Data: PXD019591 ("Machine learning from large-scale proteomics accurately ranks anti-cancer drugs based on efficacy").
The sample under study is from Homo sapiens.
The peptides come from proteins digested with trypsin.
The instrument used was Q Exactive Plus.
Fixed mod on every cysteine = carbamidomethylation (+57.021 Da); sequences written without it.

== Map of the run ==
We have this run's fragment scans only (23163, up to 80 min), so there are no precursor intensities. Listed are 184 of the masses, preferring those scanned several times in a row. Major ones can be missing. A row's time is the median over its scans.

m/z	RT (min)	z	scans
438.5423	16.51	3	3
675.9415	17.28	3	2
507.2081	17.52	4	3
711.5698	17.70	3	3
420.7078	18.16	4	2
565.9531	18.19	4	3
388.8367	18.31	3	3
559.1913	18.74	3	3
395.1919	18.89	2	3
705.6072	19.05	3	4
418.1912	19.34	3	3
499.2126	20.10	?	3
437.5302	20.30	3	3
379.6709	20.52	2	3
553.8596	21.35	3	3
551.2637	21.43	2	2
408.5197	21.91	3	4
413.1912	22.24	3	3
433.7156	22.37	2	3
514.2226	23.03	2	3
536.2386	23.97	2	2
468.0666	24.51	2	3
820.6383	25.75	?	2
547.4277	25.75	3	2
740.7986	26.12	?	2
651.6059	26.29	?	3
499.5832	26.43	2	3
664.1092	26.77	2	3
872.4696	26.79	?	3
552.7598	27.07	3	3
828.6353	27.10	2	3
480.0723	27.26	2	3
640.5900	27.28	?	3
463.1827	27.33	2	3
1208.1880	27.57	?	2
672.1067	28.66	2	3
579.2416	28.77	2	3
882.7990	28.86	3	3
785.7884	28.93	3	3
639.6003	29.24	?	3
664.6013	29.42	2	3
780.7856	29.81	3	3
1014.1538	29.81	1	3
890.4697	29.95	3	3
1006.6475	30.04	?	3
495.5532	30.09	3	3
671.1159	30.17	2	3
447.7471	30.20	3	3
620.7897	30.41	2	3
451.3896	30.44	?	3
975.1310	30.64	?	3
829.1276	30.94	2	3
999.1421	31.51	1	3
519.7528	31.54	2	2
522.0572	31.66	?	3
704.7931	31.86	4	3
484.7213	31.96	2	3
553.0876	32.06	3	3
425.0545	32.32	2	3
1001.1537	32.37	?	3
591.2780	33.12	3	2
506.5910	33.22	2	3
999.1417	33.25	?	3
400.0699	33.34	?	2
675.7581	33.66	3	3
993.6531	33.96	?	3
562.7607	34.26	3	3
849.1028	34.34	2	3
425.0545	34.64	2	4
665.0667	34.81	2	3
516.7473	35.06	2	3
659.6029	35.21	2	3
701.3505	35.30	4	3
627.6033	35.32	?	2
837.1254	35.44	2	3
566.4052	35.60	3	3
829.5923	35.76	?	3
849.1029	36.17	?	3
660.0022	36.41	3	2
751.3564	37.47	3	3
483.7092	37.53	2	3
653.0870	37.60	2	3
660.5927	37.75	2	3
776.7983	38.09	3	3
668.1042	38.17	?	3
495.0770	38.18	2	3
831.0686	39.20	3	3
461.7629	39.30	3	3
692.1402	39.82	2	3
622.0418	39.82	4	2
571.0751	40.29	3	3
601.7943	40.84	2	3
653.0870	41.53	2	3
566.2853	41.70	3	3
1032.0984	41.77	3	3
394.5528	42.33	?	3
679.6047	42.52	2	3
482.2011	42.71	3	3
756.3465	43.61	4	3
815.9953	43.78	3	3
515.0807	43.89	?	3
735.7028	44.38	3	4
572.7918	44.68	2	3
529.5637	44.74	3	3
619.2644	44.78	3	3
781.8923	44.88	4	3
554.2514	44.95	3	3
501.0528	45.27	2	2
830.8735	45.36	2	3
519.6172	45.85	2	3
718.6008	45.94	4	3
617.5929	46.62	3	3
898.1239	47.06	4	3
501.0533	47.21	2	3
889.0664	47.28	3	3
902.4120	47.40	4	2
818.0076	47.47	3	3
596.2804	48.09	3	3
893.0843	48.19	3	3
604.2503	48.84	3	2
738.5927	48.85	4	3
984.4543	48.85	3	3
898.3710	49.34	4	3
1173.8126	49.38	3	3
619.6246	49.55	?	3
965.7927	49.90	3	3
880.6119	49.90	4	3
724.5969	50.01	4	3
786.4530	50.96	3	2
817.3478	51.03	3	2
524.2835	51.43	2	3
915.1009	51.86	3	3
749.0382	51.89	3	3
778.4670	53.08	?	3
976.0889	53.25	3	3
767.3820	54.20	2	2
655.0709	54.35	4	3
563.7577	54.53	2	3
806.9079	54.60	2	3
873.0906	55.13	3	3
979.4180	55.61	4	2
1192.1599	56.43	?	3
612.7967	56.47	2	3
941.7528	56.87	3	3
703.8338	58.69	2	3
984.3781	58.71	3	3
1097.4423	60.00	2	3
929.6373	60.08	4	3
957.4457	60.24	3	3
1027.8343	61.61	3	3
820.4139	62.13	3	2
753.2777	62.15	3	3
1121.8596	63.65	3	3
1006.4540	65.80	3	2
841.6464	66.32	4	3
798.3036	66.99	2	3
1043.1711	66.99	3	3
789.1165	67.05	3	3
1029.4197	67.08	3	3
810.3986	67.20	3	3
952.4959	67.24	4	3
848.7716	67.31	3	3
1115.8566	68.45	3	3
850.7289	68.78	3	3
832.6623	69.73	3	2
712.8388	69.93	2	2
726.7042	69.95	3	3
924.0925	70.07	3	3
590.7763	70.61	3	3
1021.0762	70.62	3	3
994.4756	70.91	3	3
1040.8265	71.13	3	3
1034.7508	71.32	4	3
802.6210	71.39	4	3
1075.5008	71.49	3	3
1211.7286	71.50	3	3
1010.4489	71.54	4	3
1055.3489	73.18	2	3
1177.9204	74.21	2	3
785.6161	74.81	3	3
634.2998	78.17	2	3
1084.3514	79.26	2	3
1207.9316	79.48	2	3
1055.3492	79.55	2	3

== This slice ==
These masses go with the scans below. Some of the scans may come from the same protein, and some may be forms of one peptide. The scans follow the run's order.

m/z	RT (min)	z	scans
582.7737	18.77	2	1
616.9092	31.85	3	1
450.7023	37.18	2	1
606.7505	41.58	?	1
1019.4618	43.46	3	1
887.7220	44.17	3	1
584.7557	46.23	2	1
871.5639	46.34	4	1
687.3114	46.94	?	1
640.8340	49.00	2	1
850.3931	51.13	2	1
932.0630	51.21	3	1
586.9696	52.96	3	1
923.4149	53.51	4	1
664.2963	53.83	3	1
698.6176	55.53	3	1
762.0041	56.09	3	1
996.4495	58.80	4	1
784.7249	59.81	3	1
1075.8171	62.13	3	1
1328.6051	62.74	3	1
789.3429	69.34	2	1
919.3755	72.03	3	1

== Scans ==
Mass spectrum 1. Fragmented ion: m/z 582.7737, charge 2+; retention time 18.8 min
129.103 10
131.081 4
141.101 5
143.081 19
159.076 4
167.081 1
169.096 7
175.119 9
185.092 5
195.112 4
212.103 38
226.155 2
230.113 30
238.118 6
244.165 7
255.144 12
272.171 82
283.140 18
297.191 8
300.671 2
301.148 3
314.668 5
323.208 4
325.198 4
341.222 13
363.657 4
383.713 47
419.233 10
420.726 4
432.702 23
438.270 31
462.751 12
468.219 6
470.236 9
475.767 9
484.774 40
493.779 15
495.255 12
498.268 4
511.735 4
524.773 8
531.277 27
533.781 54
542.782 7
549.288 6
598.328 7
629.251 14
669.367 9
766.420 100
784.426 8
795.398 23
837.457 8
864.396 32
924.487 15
Call: AASAPAKES(+79.97)PR
Est. probability: 0.99
Protein: Treacle protein (TCOF1, Q13428)
Peak labels: 131.081 = int AS-CO, 141.101 = int AP-CO, 143.081 = b2+, 159.076 = int AS, 169.096 = int AP, 175.119 = y1+, 212.103 = b3-H2O+, 230.113 = b3+, 255.144 = y2-NH3+, 272.171 = y2+, 283.140 = b4-H2O+, 297.191 = int PAK, 301.148 = b4+, 383.713 = y7-H3PO4++, 419.233 = y8-H3PO4++, 432.702 = y7++, 462.751 = y9-H3PO4++, 468.219 = y8++, 470.236 = y4-H3PO4+, 498.268 = y10-H3PO4++, 511.735 = y9++, 533.781 = parent-H3PO4++, 598.328 = y5-H3PO4+, 669.367 = y6-H3PO4+, 766.420 = y7-H3PO4+, 795.398 = b9-H3PO4+, 837.457 = y8-H3PO4+, 864.396 = y7+, 924.487 = y9-H3PO4+

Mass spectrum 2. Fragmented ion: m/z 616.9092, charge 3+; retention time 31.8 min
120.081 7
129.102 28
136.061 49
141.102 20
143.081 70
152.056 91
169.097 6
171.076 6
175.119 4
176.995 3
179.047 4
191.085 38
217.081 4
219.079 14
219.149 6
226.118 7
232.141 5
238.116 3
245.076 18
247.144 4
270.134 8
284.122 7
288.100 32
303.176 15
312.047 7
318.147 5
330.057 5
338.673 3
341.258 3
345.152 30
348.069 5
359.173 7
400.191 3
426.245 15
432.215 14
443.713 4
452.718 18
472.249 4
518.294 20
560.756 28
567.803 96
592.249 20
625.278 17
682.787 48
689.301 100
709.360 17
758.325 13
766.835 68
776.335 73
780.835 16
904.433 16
Call: SMS(+79.97)VDETDKSPCEAGR
Est. probability: 0.99
Protein: Cordon-bleu protein-like 1 (COBLL1, Q53SF7)
Peak labels: 175.119 = y1+, 191.085 = a2+, 217.081 = int TD, 219.079 = b2+, 232.141 = y2+, 245.076 = int DE, 288.100 = b3-H3PO4+, 303.176 = y3+, 345.152 = y6++, 432.215 = y4+, 443.713 = y8-H2O++, 452.718 = y8++, 560.756 = y10++, 592.249 = y5+, 625.278 = y11++, 682.787 = y12++, 689.301 = y6+, 758.325 = y7-H2O+, 766.835 = y14-H3PO4++, 776.335 = y7+, 904.433 = y8+

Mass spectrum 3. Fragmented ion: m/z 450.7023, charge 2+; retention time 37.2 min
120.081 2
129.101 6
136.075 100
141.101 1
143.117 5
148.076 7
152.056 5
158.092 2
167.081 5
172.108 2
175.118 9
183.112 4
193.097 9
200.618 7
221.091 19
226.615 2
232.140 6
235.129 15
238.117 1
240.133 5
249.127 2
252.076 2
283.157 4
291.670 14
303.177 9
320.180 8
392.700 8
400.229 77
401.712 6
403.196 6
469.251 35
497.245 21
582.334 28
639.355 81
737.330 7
Call: YGLS(+79.97)PAGR
Est. probability: 0.99
Protein: Transcription factor SOX-18 (SOX18, P35713)
Peak labels: 136.075 = Imm-Y, 158.092 = y1-NH3+, 175.118 = y1+, 193.097 = a2+, 200.618 = y4++, 221.091 = b2+, 232.140 = y2+, 235.129 = y5-H3PO4++, 291.670 = y6-H3PO4++, 303.177 = y3+, 320.180 = y7-H3PO4++, 400.229 = y4+, 401.712 = parent-H3PO4++, 403.196 = b4-H3PO4+, 469.251 = y5-H3PO4+, 582.334 = y6-H3PO4+, 639.355 = y7-H3PO4+, 737.330 = y7+

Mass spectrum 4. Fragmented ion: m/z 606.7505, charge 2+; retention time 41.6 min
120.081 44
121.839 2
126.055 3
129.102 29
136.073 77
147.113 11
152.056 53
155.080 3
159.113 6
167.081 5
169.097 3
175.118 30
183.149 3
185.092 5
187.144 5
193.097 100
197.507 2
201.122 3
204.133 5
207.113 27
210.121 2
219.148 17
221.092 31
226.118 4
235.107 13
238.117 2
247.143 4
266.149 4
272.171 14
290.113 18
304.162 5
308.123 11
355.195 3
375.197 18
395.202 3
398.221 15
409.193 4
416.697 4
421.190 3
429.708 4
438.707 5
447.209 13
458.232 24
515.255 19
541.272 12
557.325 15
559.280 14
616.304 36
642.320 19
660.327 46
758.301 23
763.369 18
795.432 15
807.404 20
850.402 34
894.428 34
Call: GYSFTTT(+79.97)AER
Est. probability: 0.90
Next best: GYSFTT(+79.97)TAER, probability 0.05
Positional isomers that this scan does not fully resolve.
Protein: Actin, cytoplasmic 2 (ACTG1, P63261) (or a close relative)
Peak labels for the leading candidate: 120.081 = Imm-F, 175.118 = y1+, 193.097 = a2+, 207.113 = int SF-CO, 221.092 = b2+, 235.107 = int SF, 290.113 = b3-H2O+, 304.162 = y2+, 308.123 = b3+, 375.197 = y3+, 458.232 = y4-H3PO4+, 559.280 = y5-H3PO4+, 660.327 = y6-H3PO4+, 758.301 = y6+, 807.404 = y7-H3PO4+, 894.428 = y8-H3PO4+

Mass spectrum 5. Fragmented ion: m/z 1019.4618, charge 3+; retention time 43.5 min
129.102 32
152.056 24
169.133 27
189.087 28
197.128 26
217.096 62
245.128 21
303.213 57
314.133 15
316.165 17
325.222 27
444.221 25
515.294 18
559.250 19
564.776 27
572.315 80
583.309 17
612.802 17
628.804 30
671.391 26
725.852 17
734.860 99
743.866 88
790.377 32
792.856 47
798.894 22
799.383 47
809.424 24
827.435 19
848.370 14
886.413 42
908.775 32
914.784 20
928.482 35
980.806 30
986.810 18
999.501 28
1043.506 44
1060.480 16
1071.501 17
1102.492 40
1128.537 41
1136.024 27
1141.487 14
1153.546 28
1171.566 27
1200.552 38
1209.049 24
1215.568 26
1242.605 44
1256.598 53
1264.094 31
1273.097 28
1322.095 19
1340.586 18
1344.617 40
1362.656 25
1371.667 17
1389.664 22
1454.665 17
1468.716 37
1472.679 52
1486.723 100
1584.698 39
Call: SEPVKEESSELEQPFAQDTSS(+79.97)VGPDRK
Est. probability: 0.50
Next best: SEPVKEESSELEQPFAQDTS(+79.97)SVGPDRK, probability 0.45
Positional isomers that this scan does not fully resolve.
Protein: Scaffold attachment factor B1 (SAFB, Q15424) (or a close relative)
Peak labels for the leading candidate: 129.102 = y1-H2O+, 169.133 = int PV-CO, 189.087 = a2+, 197.128 = int PV, 245.128 = int PF, 303.213 = y2+, 314.133 = b3+, 316.165 = int PFA, 325.222 = int PVK, 444.221 = int QPFA, 515.294 = y4+, 559.250 = int PFAQD, 572.315 = y5+, 583.309 = int PVKEE, 671.391 = y6+, 743.866 = y14-H3PO4++, 792.856 = y14++, 799.383 = b7+, 827.435 = y8-H3PO4+, 848.370 = y15-NH3++, 886.413 = b8+, 928.482 = y9-H3PO4+, 986.810 = parent-H3PO4+++, 1043.506 = y10-H3PO4+, 1102.492 = b10+, 1141.487 = y10+, 1171.566 = y11-H3PO4+, 1215.568 = b11+, 1242.605 = y12-H3PO4+, 1340.586 = y12+, 1344.617 = b12+, 1371.667 = y25-H3PO4++, 1389.664 = y13-H3PO4+, 1454.665 = b13-H2O+, 1472.679 = b13+, 1486.723 = y14-H3PO4+, 1584.698 = y14+

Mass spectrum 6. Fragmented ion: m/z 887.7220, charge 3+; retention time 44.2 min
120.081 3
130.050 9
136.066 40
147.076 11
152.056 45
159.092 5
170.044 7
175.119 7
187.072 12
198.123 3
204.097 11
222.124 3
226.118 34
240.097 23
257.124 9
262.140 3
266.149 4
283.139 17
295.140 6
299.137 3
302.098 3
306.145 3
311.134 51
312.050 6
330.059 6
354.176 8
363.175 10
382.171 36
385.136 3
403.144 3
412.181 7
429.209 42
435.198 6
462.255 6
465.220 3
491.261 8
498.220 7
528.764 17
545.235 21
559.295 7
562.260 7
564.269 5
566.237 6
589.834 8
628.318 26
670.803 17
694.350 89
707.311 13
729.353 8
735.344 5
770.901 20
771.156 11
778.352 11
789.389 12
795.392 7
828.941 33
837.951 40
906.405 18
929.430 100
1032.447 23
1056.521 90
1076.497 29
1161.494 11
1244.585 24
Call: QQAAYYAQTS(+79.97)PQGMPQHPPAPQGQ
Est. probability: 0.75
Next best: QQAAYYAQT(+79.97)SPQGMPQHPPAPQGQ, probability 0.10
Positional isomers that this scan does not fully resolve.
Protein: Far upstream element-binding protein 1 (FUBP1, Q96AE4)
Peak labels for the leading candidate: 130.050 = y1-NH3+, 147.076 = y1+, 187.072 = y2-NH3+, 198.123 = int PQ-CO, 204.097 = y2+, 226.118 = int PQ, 240.097 = b2-NH3+, 257.124 = b2+, 266.149 = int PPA, 283.139 = int PQG, 306.145 = int AAY, 311.134 = b3-NH3+, 354.176 = int APQG, 363.175 = int PQH, 382.171 = b4-NH3+, 412.181 = y4-NH3+, 429.209 = y4+, 491.261 = int PPAPQ, 528.764 = y10++, 545.235 = b5-NH3+, 562.260 = b5+, 628.318 = int PQHPPA, 694.350 = y7+, 707.311 = b6-H2O+, 735.344 = y14++, 778.352 = b7-H2O+, 906.405 = b8-H2O+, 1056.521 = y10+, 1244.585 = y12+

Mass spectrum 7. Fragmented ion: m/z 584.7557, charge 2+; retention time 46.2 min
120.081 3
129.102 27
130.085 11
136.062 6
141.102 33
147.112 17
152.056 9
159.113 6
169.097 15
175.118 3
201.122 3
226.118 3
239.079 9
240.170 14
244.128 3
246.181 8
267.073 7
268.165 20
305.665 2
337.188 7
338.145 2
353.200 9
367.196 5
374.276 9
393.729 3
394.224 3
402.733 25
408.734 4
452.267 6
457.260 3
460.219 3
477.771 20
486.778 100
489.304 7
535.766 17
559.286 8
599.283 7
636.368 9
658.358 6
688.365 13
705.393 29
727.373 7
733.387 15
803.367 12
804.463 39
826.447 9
Call: S(+79.97)VVS(+79.97)FDKVK
Est. probability: 0.99
Protein: Scaffold attachment factor B1 (SAFB, Q15424)
Peak labels: 120.081 = Imm-F, 129.102 = y1-H2O+, 130.085 = y1-NH3+, 147.112 = y1+, 169.097 = b2-H3PO4+, 239.079 = a2+, 244.128 = int DK, 246.181 = y2+, 267.073 = b2+, 268.165 = b3-H3PO4+, 338.145 = a3+, 353.200 = y6-H3PO4++, 374.276 = y3+, 402.733 = y7-H3PO4++, 452.267 = y8-H3PO4++, 489.304 = y4+, 535.766 = parent-H3PO4++, 636.368 = y5+, 705.393 = y6-H3PO4+, 803.367 = y6+, 804.463 = y7-H3PO4+

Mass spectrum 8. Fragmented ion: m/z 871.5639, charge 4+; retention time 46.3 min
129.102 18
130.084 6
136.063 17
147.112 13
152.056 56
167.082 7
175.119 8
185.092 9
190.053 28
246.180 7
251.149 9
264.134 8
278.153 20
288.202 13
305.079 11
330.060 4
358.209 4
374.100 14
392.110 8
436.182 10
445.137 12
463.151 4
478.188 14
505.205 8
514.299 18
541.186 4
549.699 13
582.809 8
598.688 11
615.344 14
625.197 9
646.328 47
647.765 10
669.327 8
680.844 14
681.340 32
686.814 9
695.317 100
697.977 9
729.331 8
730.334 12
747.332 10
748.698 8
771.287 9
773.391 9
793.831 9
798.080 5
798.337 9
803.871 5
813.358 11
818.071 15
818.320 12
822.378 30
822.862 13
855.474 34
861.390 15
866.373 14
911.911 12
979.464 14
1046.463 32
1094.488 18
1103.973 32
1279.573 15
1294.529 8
Call: GRES(+79.97)DEDT(+79.97)EDAS(+79.97)ETDLAKHDEEDYVEMK
Est. probability: 0.80
Next best: another sequence or form, probability 0.20
Protein: Sin3 histone deacetylase corepressor complex component SDS3 (SUDS3, Q9H7L9), if the peptide is right
Peak labels: 129.102 = y1-H2O+, 130.084 = y1-NH3+, 147.112 = y1+, 278.153 = y2+, 598.688 = b10-H3PO4++, 625.197 = b5+, 647.765 = y10++, 669.327 = y5+, 747.332 = y12++, 771.287 = b7-H3PO4+, 803.871 = y13++, 861.390 = y14++, 911.911 = y15++, 1046.463 = y18-H3PO4++, 1103.973 = y19-H3PO4++, 1294.529 = y10+

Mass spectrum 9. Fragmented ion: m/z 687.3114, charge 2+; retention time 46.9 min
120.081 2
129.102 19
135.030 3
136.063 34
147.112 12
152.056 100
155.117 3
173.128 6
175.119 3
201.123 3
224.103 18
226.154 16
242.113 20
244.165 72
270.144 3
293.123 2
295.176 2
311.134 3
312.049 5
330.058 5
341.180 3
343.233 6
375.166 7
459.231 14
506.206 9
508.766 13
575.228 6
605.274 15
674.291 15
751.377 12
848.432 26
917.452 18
Call: ASTVS(+79.97)PGGYMVPK
Est. probability: 0.99
Protein: Transcription factor Gibbin (AHDC1, Q5TGY3)
Peak labels: 129.102 = y1-H2O+, 147.112 = y1+, 173.128 = int TV-CO, 201.123 = int TV, 226.154 = y2-H2O+, 242.113 = b3-H2O+, 244.165 = y2+, 341.180 = b4-H2O+, 343.233 = y3+, 375.166 = int PGGY, 459.231 = y9-H3PO4++, 506.206 = int PGGYM, 508.766 = y10-H3PO4++, 605.274 = int PGGYMV, 751.377 = y7+, 848.432 = y8+, 917.452 = y9-H3PO4+

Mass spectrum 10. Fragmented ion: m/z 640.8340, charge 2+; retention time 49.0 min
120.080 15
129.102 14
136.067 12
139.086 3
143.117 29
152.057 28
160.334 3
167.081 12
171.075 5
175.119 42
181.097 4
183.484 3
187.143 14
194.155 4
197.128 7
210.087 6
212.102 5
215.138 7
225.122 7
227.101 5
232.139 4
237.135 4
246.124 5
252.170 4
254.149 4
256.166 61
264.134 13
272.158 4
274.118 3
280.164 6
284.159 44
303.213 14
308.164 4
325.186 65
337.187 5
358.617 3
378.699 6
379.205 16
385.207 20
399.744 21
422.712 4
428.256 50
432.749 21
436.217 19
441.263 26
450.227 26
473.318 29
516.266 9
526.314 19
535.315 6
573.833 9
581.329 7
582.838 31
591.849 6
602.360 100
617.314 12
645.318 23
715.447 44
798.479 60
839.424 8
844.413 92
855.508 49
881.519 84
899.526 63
Call: (+42.01)-AGITT(+79.97)IEAVKR
Est. probability: 0.99
Protein: Isoform 2 of Tropomyosin alpha-3 chain (TPM3, P06753-2) (or a close relative)
Peak labels: 171.075 = b2+, 175.119 = y1+, 254.149 = int GIT-H2O, 256.166 = a3+, 272.158 = int GIT, 284.159 = b3+, 303.213 = y2+, 385.207 = b4+, 399.744 = y7-H3PO4++, 473.318 = y4+, 535.315 = y10-H3PO4++, 581.329 = b6-H3PO4+, 591.849 = parent-H3PO4++, 602.360 = y5+, 715.447 = y6+, 798.479 = y7-H3PO4+, 899.526 = y8-H3PO4+

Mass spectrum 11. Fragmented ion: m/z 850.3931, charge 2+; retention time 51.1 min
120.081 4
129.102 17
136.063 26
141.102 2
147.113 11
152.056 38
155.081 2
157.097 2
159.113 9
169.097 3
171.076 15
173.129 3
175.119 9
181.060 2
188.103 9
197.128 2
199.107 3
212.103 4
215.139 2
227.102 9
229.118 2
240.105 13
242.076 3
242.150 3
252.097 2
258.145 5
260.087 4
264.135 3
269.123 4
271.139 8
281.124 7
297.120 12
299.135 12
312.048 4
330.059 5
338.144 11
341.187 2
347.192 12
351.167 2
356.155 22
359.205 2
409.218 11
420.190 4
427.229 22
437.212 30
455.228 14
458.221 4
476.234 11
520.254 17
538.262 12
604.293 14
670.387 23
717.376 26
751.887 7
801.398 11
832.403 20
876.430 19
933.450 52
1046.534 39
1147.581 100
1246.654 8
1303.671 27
Call: S(+79.97)TQGVTLTDLQEAEK
Est. probability: 0.55
Next best: ST(+79.97)QGVTLTDLQEAEK, probability 0.45
Positional isomers that this scan does not fully resolve.
Protein: Protein phosphatase 1 regulatory subunit 12A (PPP1R12A, O14974)
Peak labels for the leading candidate: 129.102 = y1-H2O+, 147.113 = y1+, 157.097 = int GV, 171.076 = b2-H3PO4+, 197.128 = int TL-H2O, 215.139 = int TL, 229.118 = int DL, 242.150 = int LQ, 258.145 = y2-H2O+, 299.135 = b3-H3PO4+, 347.192 = y3+, 356.155 = b4-H3PO4+, 455.228 = b5-H3PO4+, 458.221 = y4-H2O+, 476.234 = y4+, 604.293 = y5+, 717.376 = y6+, 801.398 = parent-H3PO4++, 832.403 = y7+, 933.450 = y8+, 1046.534 = y9+, 1147.581 = y10+, 1246.654 = y11+, 1303.671 = y12+

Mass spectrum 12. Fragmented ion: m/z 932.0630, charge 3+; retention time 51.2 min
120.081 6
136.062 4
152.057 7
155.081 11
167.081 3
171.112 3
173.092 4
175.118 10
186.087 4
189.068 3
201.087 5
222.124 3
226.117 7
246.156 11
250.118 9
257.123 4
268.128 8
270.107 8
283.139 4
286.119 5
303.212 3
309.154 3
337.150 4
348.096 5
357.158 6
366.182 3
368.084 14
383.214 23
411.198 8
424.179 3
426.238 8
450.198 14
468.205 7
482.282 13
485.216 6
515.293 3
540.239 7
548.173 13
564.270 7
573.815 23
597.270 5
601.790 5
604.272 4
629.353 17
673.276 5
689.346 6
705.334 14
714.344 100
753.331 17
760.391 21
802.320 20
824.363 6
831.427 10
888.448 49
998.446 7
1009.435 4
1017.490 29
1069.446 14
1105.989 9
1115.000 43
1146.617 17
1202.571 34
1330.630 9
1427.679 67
Call: AES(+79.97)PTPGMAQGMEPGAGQEGAMFVHAR
Est. probability: 0.98
Protein: Vacuolar fusion protein MON1 homolog A (MON1A, Q86VX9)
Peak labels: 120.081 = Imm-F, 155.081 = int PG, 173.092 = a2+, 175.118 = y1+, 186.087 = int QG, 189.068 = int GM, 201.087 = b2+, 226.117 = int PGA, 246.156 = y2+, 257.123 = int AQG, 270.107 = b3-H3PO4+, 283.139 = int PGAG, 286.119 = int PGM, 357.158 = int PGMA, 368.084 = b3+, 383.214 = y3+, 411.198 = int PGAGQ, 468.205 = b5-H3PO4+, 482.282 = y4+, 485.216 = int PGMAQ, 540.239 = int PGAGQE, 548.173 = b5-H2O+, 564.270 = y10-H2O++, 601.790 = y11++, 629.353 = y5+, 705.334 = y14-H2O++, 714.344 = y14++, 760.391 = y6+, 824.363 = b9-H3PO4+, 831.427 = y7+, 888.448 = y8+, 1009.435 = b11-H3PO4+, 1017.490 = y9+, 1105.989 = y22-H2O++, 1115.000 = y22++, 1202.571 = y11+, 1330.630 = y13+, 1427.679 = y14+

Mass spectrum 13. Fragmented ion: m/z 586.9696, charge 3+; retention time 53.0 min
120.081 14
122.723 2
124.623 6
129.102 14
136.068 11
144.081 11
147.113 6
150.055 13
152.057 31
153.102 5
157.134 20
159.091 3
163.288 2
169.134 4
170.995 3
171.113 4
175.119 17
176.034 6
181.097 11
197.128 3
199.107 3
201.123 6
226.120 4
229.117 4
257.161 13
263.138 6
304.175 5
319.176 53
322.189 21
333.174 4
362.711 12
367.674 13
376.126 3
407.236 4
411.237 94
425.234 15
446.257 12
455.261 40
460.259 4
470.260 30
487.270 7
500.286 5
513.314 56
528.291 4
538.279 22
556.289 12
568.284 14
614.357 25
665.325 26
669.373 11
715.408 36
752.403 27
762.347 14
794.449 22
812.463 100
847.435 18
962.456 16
Call: ALHSFIT(+79.97)PPTTPQLR
Est. probability: 0.99
Protein: Kinase suppressor of Ras 1 (KSR1, Q8IVT5)
Peak labels: 120.081 = Imm-F, 157.134 = a2+, 171.113 = int PT-CO, 175.119 = y1+, 181.097 = int PT-H2O, 199.107 = int PT, 226.120 = int PQ, 257.161 = y4++, 304.175 = b3-H2O+, 322.189 = b3+, 376.126 = int T(+79.97)PP, 425.234 = b8-H3PO4++, 446.257 = y8-H2O++, 455.261 = y8++, 513.314 = y4+, 528.291 = a5+, 538.279 = b5-H2O+, 556.289 = b5+, 614.357 = y5+, 669.373 = b6+, 715.408 = y6+, 752.403 = b7-H3PO4+, 794.449 = y7-H2O+, 812.463 = y7+

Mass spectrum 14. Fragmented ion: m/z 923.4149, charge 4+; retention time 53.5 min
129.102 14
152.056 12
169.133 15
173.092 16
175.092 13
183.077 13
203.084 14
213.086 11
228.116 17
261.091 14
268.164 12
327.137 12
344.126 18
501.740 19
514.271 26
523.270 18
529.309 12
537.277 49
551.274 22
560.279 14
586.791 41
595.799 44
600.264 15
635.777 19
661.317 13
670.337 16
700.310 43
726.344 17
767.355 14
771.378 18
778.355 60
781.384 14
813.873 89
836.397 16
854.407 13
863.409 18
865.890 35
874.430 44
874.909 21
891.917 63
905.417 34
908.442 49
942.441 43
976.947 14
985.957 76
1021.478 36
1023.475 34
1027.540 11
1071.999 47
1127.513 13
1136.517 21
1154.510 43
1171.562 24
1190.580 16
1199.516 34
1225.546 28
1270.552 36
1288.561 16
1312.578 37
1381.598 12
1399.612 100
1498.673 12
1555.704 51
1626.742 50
Call: EAGSGPARQS(+79.97)PVAMETASTGVAGVSSAMDHTFSTTSK
Est. probability: 0.98
Protein: Reticulon-1 (RTN1, Q16799)
Peak labels: 129.102 = y1-H2O+, 173.092 = a2+, 183.077 = b2-H2O+, 203.084 = int AM, 261.091 = int ME, 268.164 = int PVA, 523.270 = y5+, 560.279 = b12-H3PO4++, 595.799 = b13-H3PO4++, 600.264 = b12-H2O++, 635.777 = b13-H2O++, 661.317 = b14-H3PO4++, 670.337 = y6+, 700.310 = y13++, 726.344 = b8+, 771.378 = y7+, 778.355 = y15++, 813.873 = y16++, 836.397 = b9-H2O+, 854.407 = b9+, 863.409 = y17++, 891.917 = y18++, 908.442 = y8+, 942.441 = y19++, 976.947 = y20-H2O++, 985.957 = y20++, 1021.478 = y21++, 1023.475 = y9+, 1071.999 = y22++, 1127.513 = y23-H2O++, 1136.517 = y23++, 1154.510 = y10+, 1190.580 = b13-H3PO4+, 1199.516 = b12-H2O+, 1225.546 = y11+, 1270.552 = b13-H2O+, 1288.561 = b13+, 1312.578 = y12+, 1381.598 = y13-H2O+, 1399.612 = y13+, 1498.673 = y14+, 1555.704 = y15+, 1626.742 = y16+

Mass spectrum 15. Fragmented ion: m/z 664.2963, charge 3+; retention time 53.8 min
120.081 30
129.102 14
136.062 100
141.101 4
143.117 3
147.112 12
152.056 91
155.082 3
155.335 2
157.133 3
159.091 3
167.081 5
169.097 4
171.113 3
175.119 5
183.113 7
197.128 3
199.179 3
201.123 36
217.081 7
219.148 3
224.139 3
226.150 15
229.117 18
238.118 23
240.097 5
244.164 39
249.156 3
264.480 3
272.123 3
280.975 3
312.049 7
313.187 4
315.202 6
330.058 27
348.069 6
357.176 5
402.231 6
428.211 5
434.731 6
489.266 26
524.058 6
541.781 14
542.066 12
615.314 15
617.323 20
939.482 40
Call: VEQALSEVAS(+79.97)S(+79.97)LQSSAPK
Est. probability: 0.35
Next best: VEQALS(+79.97)EVAS(+79.97)SLQSSAPK, probability 0.35; VEQALS(+79.97)EVASS(+79.97)LQSSAPK, probability 0.30
Positional isomers that this scan does not fully resolve.
Protein: Tetratricopeptide repeat protein 7B (TTC7B, Q86TV6)
Peak labels for the leading candidate: 129.102 = y1-H2O+, 147.112 = y1+, 201.123 = a2+, 229.117 = b2+, 244.164 = y2+, 313.187 = int QAL, 315.202 = y3+, 357.176 = b3+, 402.231 = y4+, 428.211 = b4+, 489.266 = y5+, 617.323 = y6+

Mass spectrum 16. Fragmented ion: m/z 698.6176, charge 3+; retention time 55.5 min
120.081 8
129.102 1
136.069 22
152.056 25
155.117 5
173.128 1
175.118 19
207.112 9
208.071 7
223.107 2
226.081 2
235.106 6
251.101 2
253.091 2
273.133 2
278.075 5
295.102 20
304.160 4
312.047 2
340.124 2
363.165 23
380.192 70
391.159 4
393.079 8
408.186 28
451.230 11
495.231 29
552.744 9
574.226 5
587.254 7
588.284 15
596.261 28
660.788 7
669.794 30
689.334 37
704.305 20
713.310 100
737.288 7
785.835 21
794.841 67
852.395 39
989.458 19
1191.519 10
Call: (-17.03)-QNS(+79.97)LYSFSDHYTHFER
Est. probability: 0.99
Protein: Coiled-coil domain-containing protein 82 (CCDC82, Q8N4S0)
Peak labels: 120.081 = Imm-F, 175.118 = y1+, 207.112 = int SF-CO, 208.071 = b2-H2O+, 223.107 = int YS-CO, 226.081 = b2+, 235.106 = int SF, 251.101 = int YS, 253.091 = int DH, 295.102 = b3-H3PO4+, 304.160 = y2+, 340.124 = int SDH, 393.079 = b3+, 408.186 = b4-H3PO4+, 451.230 = y3+, 495.231 = y7++, 552.744 = y8++, 587.254 = y9-H2O++, 588.284 = y4+, 596.261 = y9++, 660.788 = y10-H2O++, 669.794 = y10++, 689.334 = y5+, 704.305 = y11-H2O++, 713.310 = y11++, 785.835 = y12-H2O++, 794.841 = y12++, 852.395 = y6+, 989.458 = y7+, 1191.519 = y9+

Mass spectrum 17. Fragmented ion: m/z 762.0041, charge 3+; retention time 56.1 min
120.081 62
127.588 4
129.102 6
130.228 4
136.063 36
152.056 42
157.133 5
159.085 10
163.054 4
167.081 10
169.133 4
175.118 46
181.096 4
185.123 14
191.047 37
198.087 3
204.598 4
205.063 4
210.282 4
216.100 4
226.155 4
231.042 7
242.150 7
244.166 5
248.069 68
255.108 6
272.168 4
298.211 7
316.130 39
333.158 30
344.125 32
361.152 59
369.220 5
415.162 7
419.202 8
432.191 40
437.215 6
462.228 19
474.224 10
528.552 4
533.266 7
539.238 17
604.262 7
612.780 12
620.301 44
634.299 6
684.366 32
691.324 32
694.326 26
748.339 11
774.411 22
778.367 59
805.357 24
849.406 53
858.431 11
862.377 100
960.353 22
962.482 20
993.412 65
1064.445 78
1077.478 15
Call: DRFFQGS(+79.97)QEFLASASASAER
Est. probability: 0.99
Protein: Zinc finger CCCH-type antiviral protein 1 (ZC3HAV1, Q7Z2W4)
Peak labels: 120.081 = Imm-F, 175.118 = y1+, 255.108 = b2-NH3+, 419.202 = b3+, 462.228 = y4+, 533.266 = y5+, 539.238 = b9-H3PO4++, 612.780 = b10-H3PO4++, 620.301 = y6+, 691.324 = y7+, 694.326 = b5+, 748.339 = b13-H3PO4++, 778.367 = y8+, 849.406 = y9+, 962.482 = y10+, 1077.478 = b9-H3PO4+

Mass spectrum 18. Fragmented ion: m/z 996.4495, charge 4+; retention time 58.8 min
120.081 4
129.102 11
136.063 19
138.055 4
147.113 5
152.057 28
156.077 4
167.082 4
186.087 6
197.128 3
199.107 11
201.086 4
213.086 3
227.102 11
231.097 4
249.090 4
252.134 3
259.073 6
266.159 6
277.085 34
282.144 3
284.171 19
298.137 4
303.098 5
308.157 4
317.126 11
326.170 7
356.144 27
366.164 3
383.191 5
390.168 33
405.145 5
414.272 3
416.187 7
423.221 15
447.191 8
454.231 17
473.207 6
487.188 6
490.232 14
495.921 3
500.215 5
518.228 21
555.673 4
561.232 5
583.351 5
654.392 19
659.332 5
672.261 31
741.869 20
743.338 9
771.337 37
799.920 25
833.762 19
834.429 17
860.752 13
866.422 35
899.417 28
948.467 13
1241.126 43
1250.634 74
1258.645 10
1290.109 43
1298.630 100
Call: M(+15.99)ELGAPEEMGQVPPLDS(+79.97)RPSS(+79.97)PALYFTHDASLVHK
Est. probability: 0.50
Next best: M(+15.99)ELGAPEEMGQVPPLDSRPS(+79.97)S(+79.97)PALYFTHDASLVHK, probability 0.35; another sequence or form, probability 0.15
Positional isomers that this scan does not fully resolve.
Protein: TSC22 domain family protein 4 (TSC22D4, Q9Y3Q8)
Peak labels for the leading candidate: 120.081 = Imm-F, 129.102 = y1-H2O+, 147.113 = y1+, 213.086 = b2-CH4SO+, 249.090 = a2+, 259.073 = b2-H2O+, 266.159 = y2-H2O+, 277.085 = b2+, 284.171 = y2+, 298.137 = int APE, 317.126 = int MGQ, 326.170 = b3-CH4SO+, 356.144 = int PEE, 383.191 = b4-CH4SO+, 390.168 = b3+, 423.221 = int PPLD, 447.191 = b4+, 454.231 = b5-CH4SO+, 487.188 = int PEEM, 490.232 = a5+, 500.215 = b5-H2O+, 518.228 = b5+, 583.351 = y5+, 654.392 = y6+, 659.332 = y11++, 672.261 = int PEEMGQ, 799.920 = y14++, 834.429 = y15-H3PO4++

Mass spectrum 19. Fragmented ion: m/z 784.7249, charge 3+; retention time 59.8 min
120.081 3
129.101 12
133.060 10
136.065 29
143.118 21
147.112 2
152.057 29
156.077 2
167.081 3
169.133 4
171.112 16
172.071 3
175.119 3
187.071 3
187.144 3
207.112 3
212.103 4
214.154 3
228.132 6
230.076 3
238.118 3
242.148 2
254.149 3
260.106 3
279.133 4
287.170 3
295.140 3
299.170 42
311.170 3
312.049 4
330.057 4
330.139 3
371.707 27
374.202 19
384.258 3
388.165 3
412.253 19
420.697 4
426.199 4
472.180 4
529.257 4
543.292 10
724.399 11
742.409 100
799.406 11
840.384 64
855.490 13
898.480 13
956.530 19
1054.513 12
Call: AVQLMQQVASNGATLPSALSAS(+79.97)K
Est. probability: 0.60
Next best: AVQLMQQVASNGATLPSALS(+79.97)ASK, probability 0.35
Positional isomers that this scan does not fully resolve.
Protein: BAR/IMD domain-containing adapter protein 2 (BAIAP2, Q9UQB8)
Peak labels for the leading candidate: 129.101 = y1-H2O+, 143.118 = a2+, 147.112 = y1+, 171.112 = b2+, 172.071 = int NG, 214.154 = int QL-CO, 228.132 = int VQ, 242.148 = int QL, 260.106 = int MQ, 287.170 = y3-H3PO4+, 299.170 = b3+, 330.139 = int ASNG, 371.707 = y8-H3PO4++, 374.202 = y4-H3PO4+, 384.258 = a4+, 388.165 = int MQQ, 412.253 = b4+, 420.697 = y8++, 472.180 = y4+, 543.292 = b5+, 742.409 = y8-H3PO4+, 799.406 = b7+, 840.384 = y8+, 855.490 = y9-H3PO4+, 898.480 = b8+, 956.530 = y10-H3PO4+, 1054.513 = y10+

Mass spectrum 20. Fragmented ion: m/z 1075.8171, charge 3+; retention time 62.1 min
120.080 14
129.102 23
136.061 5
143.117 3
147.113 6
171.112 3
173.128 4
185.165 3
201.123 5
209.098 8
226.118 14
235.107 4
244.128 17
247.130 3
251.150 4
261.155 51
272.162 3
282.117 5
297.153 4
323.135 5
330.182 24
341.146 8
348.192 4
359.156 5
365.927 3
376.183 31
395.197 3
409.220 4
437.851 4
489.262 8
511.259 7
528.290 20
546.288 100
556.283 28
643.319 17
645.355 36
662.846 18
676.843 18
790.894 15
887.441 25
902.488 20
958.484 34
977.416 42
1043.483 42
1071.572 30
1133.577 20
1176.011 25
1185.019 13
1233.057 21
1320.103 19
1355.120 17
Call: FSLAHSMLAISGHLDS(+79.97)DDDSGSGSLVGIDNK
Est. probability: 0.90
Next best: FSLAHSMLAISGHLDSDDDS(+79.97)GSGSLVGIDNK, probability 0.05
Positional isomers that this scan does not fully resolve.
Protein: TSC22 domain family protein 4 (TSC22D4, Q9Y3Q8)
Peak labels for the leading candidate: 120.080 = Imm-F, 129.102 = y1-H2O+, 143.117 = int GI-CO, 147.113 = y1+, 171.112 = int GI, 173.128 = int SL-CO, 201.123 = int SL, 235.107 = b2+, 244.128 = y2-NH3+, 251.150 = int HL, 261.155 = y2+, 272.162 = int SLA, 282.117 = int SGH, 330.182 = b3-H2O+, 348.192 = b3+, 359.156 = y3-NH3+, 376.183 = y3+, 409.220 = int SLAH, 489.262 = y4+, 528.290 = a5+, 546.288 = y5+, 556.283 = b5+, 643.319 = b6+, 645.355 = y6+, 676.843 = b13++, 790.894 = b15++, 887.441 = b8+, 902.488 = y9+, 958.484 = b9+, 1071.572 = b10+, 1133.577 = y12+, 1320.103 = b27-H3PO4++, 1355.120 = y27-H3PO4++

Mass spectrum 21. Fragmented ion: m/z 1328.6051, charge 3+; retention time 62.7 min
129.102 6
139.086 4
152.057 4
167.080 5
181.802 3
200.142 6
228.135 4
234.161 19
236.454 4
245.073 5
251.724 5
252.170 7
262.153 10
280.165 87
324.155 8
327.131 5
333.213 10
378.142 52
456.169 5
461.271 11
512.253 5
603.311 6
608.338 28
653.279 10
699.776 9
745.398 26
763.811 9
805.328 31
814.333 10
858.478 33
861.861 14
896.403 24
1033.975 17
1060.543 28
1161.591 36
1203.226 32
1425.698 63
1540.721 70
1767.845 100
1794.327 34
Call: S(+79.97)PLPPEEEAKDEEEDQTLVNLDTYTSDLHFQVSK
Est. probability: 0.90
Protein: Heterogeneous nuclear ribonucleoprotein U-like protein 2 (HNRNPUL2, Q1KMD3)
Peak labels: 129.102 = y1-H2O+, 167.080 = b2-H3PO4+, 228.135 = int NL, 280.165 = b3-H3PO4+, 324.155 = int PPE, 333.213 = y3+, 378.142 = b3+, 461.271 = y4+, 603.311 = b6-H3PO4+, 608.338 = y5+, 653.279 = int PPEEEA, 745.398 = y6+, 858.478 = y7+, 1060.543 = y9+, 1161.591 = y10+, 1425.698 = y12+, 1540.721 = y13+, 1767.845 = y15+

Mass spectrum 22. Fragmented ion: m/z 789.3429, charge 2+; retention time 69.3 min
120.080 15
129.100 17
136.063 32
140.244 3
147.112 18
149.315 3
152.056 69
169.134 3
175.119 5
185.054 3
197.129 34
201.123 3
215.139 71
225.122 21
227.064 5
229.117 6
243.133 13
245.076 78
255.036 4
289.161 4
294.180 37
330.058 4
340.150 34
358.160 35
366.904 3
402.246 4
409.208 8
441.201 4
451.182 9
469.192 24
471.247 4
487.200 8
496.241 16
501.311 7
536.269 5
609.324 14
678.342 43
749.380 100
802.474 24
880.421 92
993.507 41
Call: ELDELMAS(+79.97)LSDFK
Est. probability: 0.99
Protein: Paxillin (PXN, P49023)
Peak labels: 120.080 = Imm-F, 147.112 = y1+, 201.123 = int LS, 215.139 = a2+, 225.122 = b2-H2O+, 227.064 = int DE-H2O, 229.117 = int LD, 243.133 = b2+, 245.076 = int DE, 294.180 = y2+, 340.150 = b3-H2O+, 358.160 = b3+, 409.208 = y3+, 469.192 = b4-H2O+, 471.247 = int LDEL, 487.200 = b4+, 496.241 = y4+, 609.324 = y5+, 678.342 = y6-H3PO4+, 749.380 = y7-H3PO4+, 880.421 = y8-H3PO4+, 993.507 = y9-H3PO4+

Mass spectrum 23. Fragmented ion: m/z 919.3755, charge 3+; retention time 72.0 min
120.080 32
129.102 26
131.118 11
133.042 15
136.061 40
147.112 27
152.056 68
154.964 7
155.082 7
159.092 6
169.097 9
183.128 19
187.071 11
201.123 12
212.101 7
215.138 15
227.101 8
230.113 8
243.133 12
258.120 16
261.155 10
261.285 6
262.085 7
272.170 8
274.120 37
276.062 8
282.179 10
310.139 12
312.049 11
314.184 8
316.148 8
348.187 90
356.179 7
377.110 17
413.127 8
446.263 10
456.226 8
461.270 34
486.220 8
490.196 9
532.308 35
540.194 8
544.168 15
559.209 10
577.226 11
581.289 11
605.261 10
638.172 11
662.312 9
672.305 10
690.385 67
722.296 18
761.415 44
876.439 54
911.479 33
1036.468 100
Call: LCTDSLPET(+79.97)DDS(+79.97)LLCDAGTAISGGK
Est. probability: 0.70
Next best: LCTDS(+79.97)LPETDDS(+79.97)LLCDAGTAISGGK, probability 0.20
Positional isomers that this scan does not fully resolve.
Protein: Histone-lysine N-methyltransferase 2D (KMT2D, O14686)
Peak labels for the leading candidate: 129.102 = y1-H2O+, 133.042 = Imm-C(cam), 147.112 = y1+, 187.071 = int DA, 201.123 = int SL, 212.101 = int AGT-H2O, 227.101 = int PE, 230.113 = int AGT, 261.155 = y3+, 262.085 = int CT, 274.120 = b2+, 276.062 = int CD, 316.148 = int DSL, 348.187 = y4+, 377.110 = int CTD, 461.270 = y5+, 490.196 = b4+, 532.308 = y6+, 577.226 = b5+, 638.172 = int PET(+79.97)DD, 672.305 = b6-H2O+, 761.415 = y9+, 876.439 = y10+, 1036.468 = y11+

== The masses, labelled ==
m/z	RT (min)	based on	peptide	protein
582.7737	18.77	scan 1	AASAPAKES(+79.97)PR	TCOF1
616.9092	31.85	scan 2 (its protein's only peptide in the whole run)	SMS(+79.97)VDETDKSPCEAGR	COBLL1 (rests on one peptide)
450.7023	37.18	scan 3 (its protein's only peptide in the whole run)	YGLS(+79.97)PAGR	SOX18 (rests on one peptide)
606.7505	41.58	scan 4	GYSFTTT(+79.97)AER (site uncertain)	ACTG1 (or a close relative)
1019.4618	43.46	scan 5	SEPVKEESSELEQPFAQDTSS(+79.97)VGPDRK (site uncertain)	SAFB (or a close relative)
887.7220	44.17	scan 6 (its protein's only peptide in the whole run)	QQAAYYAQTS(+79.97)PQGMPQHPPAPQGQ (site uncertain)	FUBP1 (rests on one peptide)
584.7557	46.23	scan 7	S(+79.97)VVS(+79.97)FDKVK	SAFB
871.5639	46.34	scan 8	GRES(+79.97)DEDT(+79.97)EDAS(+79.97)ETDLAKHDEEDYVEMK (uncertain)	SUDS3, if the peptide is right
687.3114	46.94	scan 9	ASTVS(+79.97)PGGYMVPK	AHDC1
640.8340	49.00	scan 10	(+42.01)-AGITT(+79.97)IEAVKR	TPM3 (or a close relative)
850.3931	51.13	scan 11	S(+79.97)TQGVTLTDLQEAEK (site uncertain)	PPP1R12A
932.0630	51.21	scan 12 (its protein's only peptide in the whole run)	AES(+79.97)PTPGMAQGMEPGAGQEGAMFVHAR	MON1A (rests on one peptide)
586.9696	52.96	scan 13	ALHSFIT(+79.97)PPTTPQLR	KSR1
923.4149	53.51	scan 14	EAGSGPARQS(+79.97)PVAMETASTGVAGVSSAMDHTFSTTSK	RTN1
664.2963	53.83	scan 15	VEQALSEVAS(+79.97)S(+79.97)LQSSAPK (site uncertain)	TTC7B
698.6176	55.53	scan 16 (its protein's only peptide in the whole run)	(-17.03)-QNS(+79.97)LYSFSDHYTHFER	CCDC82 (rests on one peptide)
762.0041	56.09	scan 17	DRFFQGS(+79.97)QEFLASASASAER	ZC3HAV1
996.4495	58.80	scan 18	M(+15.99)ELGAPEEMGQVPPLDS(+79.97)RPSS(+79.97)PALYFTHDASLVHK (site uncertain)	TSC22D4
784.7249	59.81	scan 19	AVQLMQQVASNGATLPSALSAS(+79.97)K (site uncertain)	BAIAP2
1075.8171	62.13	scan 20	FSLAHSMLAISGHLDS(+79.97)DDDSGSGSLVGIDNK (site uncertain)	TSC22D4
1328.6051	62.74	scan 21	S(+79.97)PLPPEEEAKDEEEDQTLVNLDTYTSDLHFQVSK	HNRNPUL2
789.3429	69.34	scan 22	ELDELMAS(+79.97)LSDFK	PXN
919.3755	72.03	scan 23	LCTDSLPET(+79.97)DDS(+79.97)LLCDAGTAISGGK (site uncertain)	KMT2D

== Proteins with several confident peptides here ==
- Scans 5 and 7: 2 peptides of Scaffold attachment factor B1 (SAFB, Q15424). These scans cover residues 227-253 and 601-609 of its 915 residues. 1 of the peptides could also come from a close relative.
- Scans 18 and 20: 2 peptides of TSC22 domain family protein 4 (TSC22D4, Q9Y3Q8). These scans cover residues 244-278 and 291-321 of its 395 residues.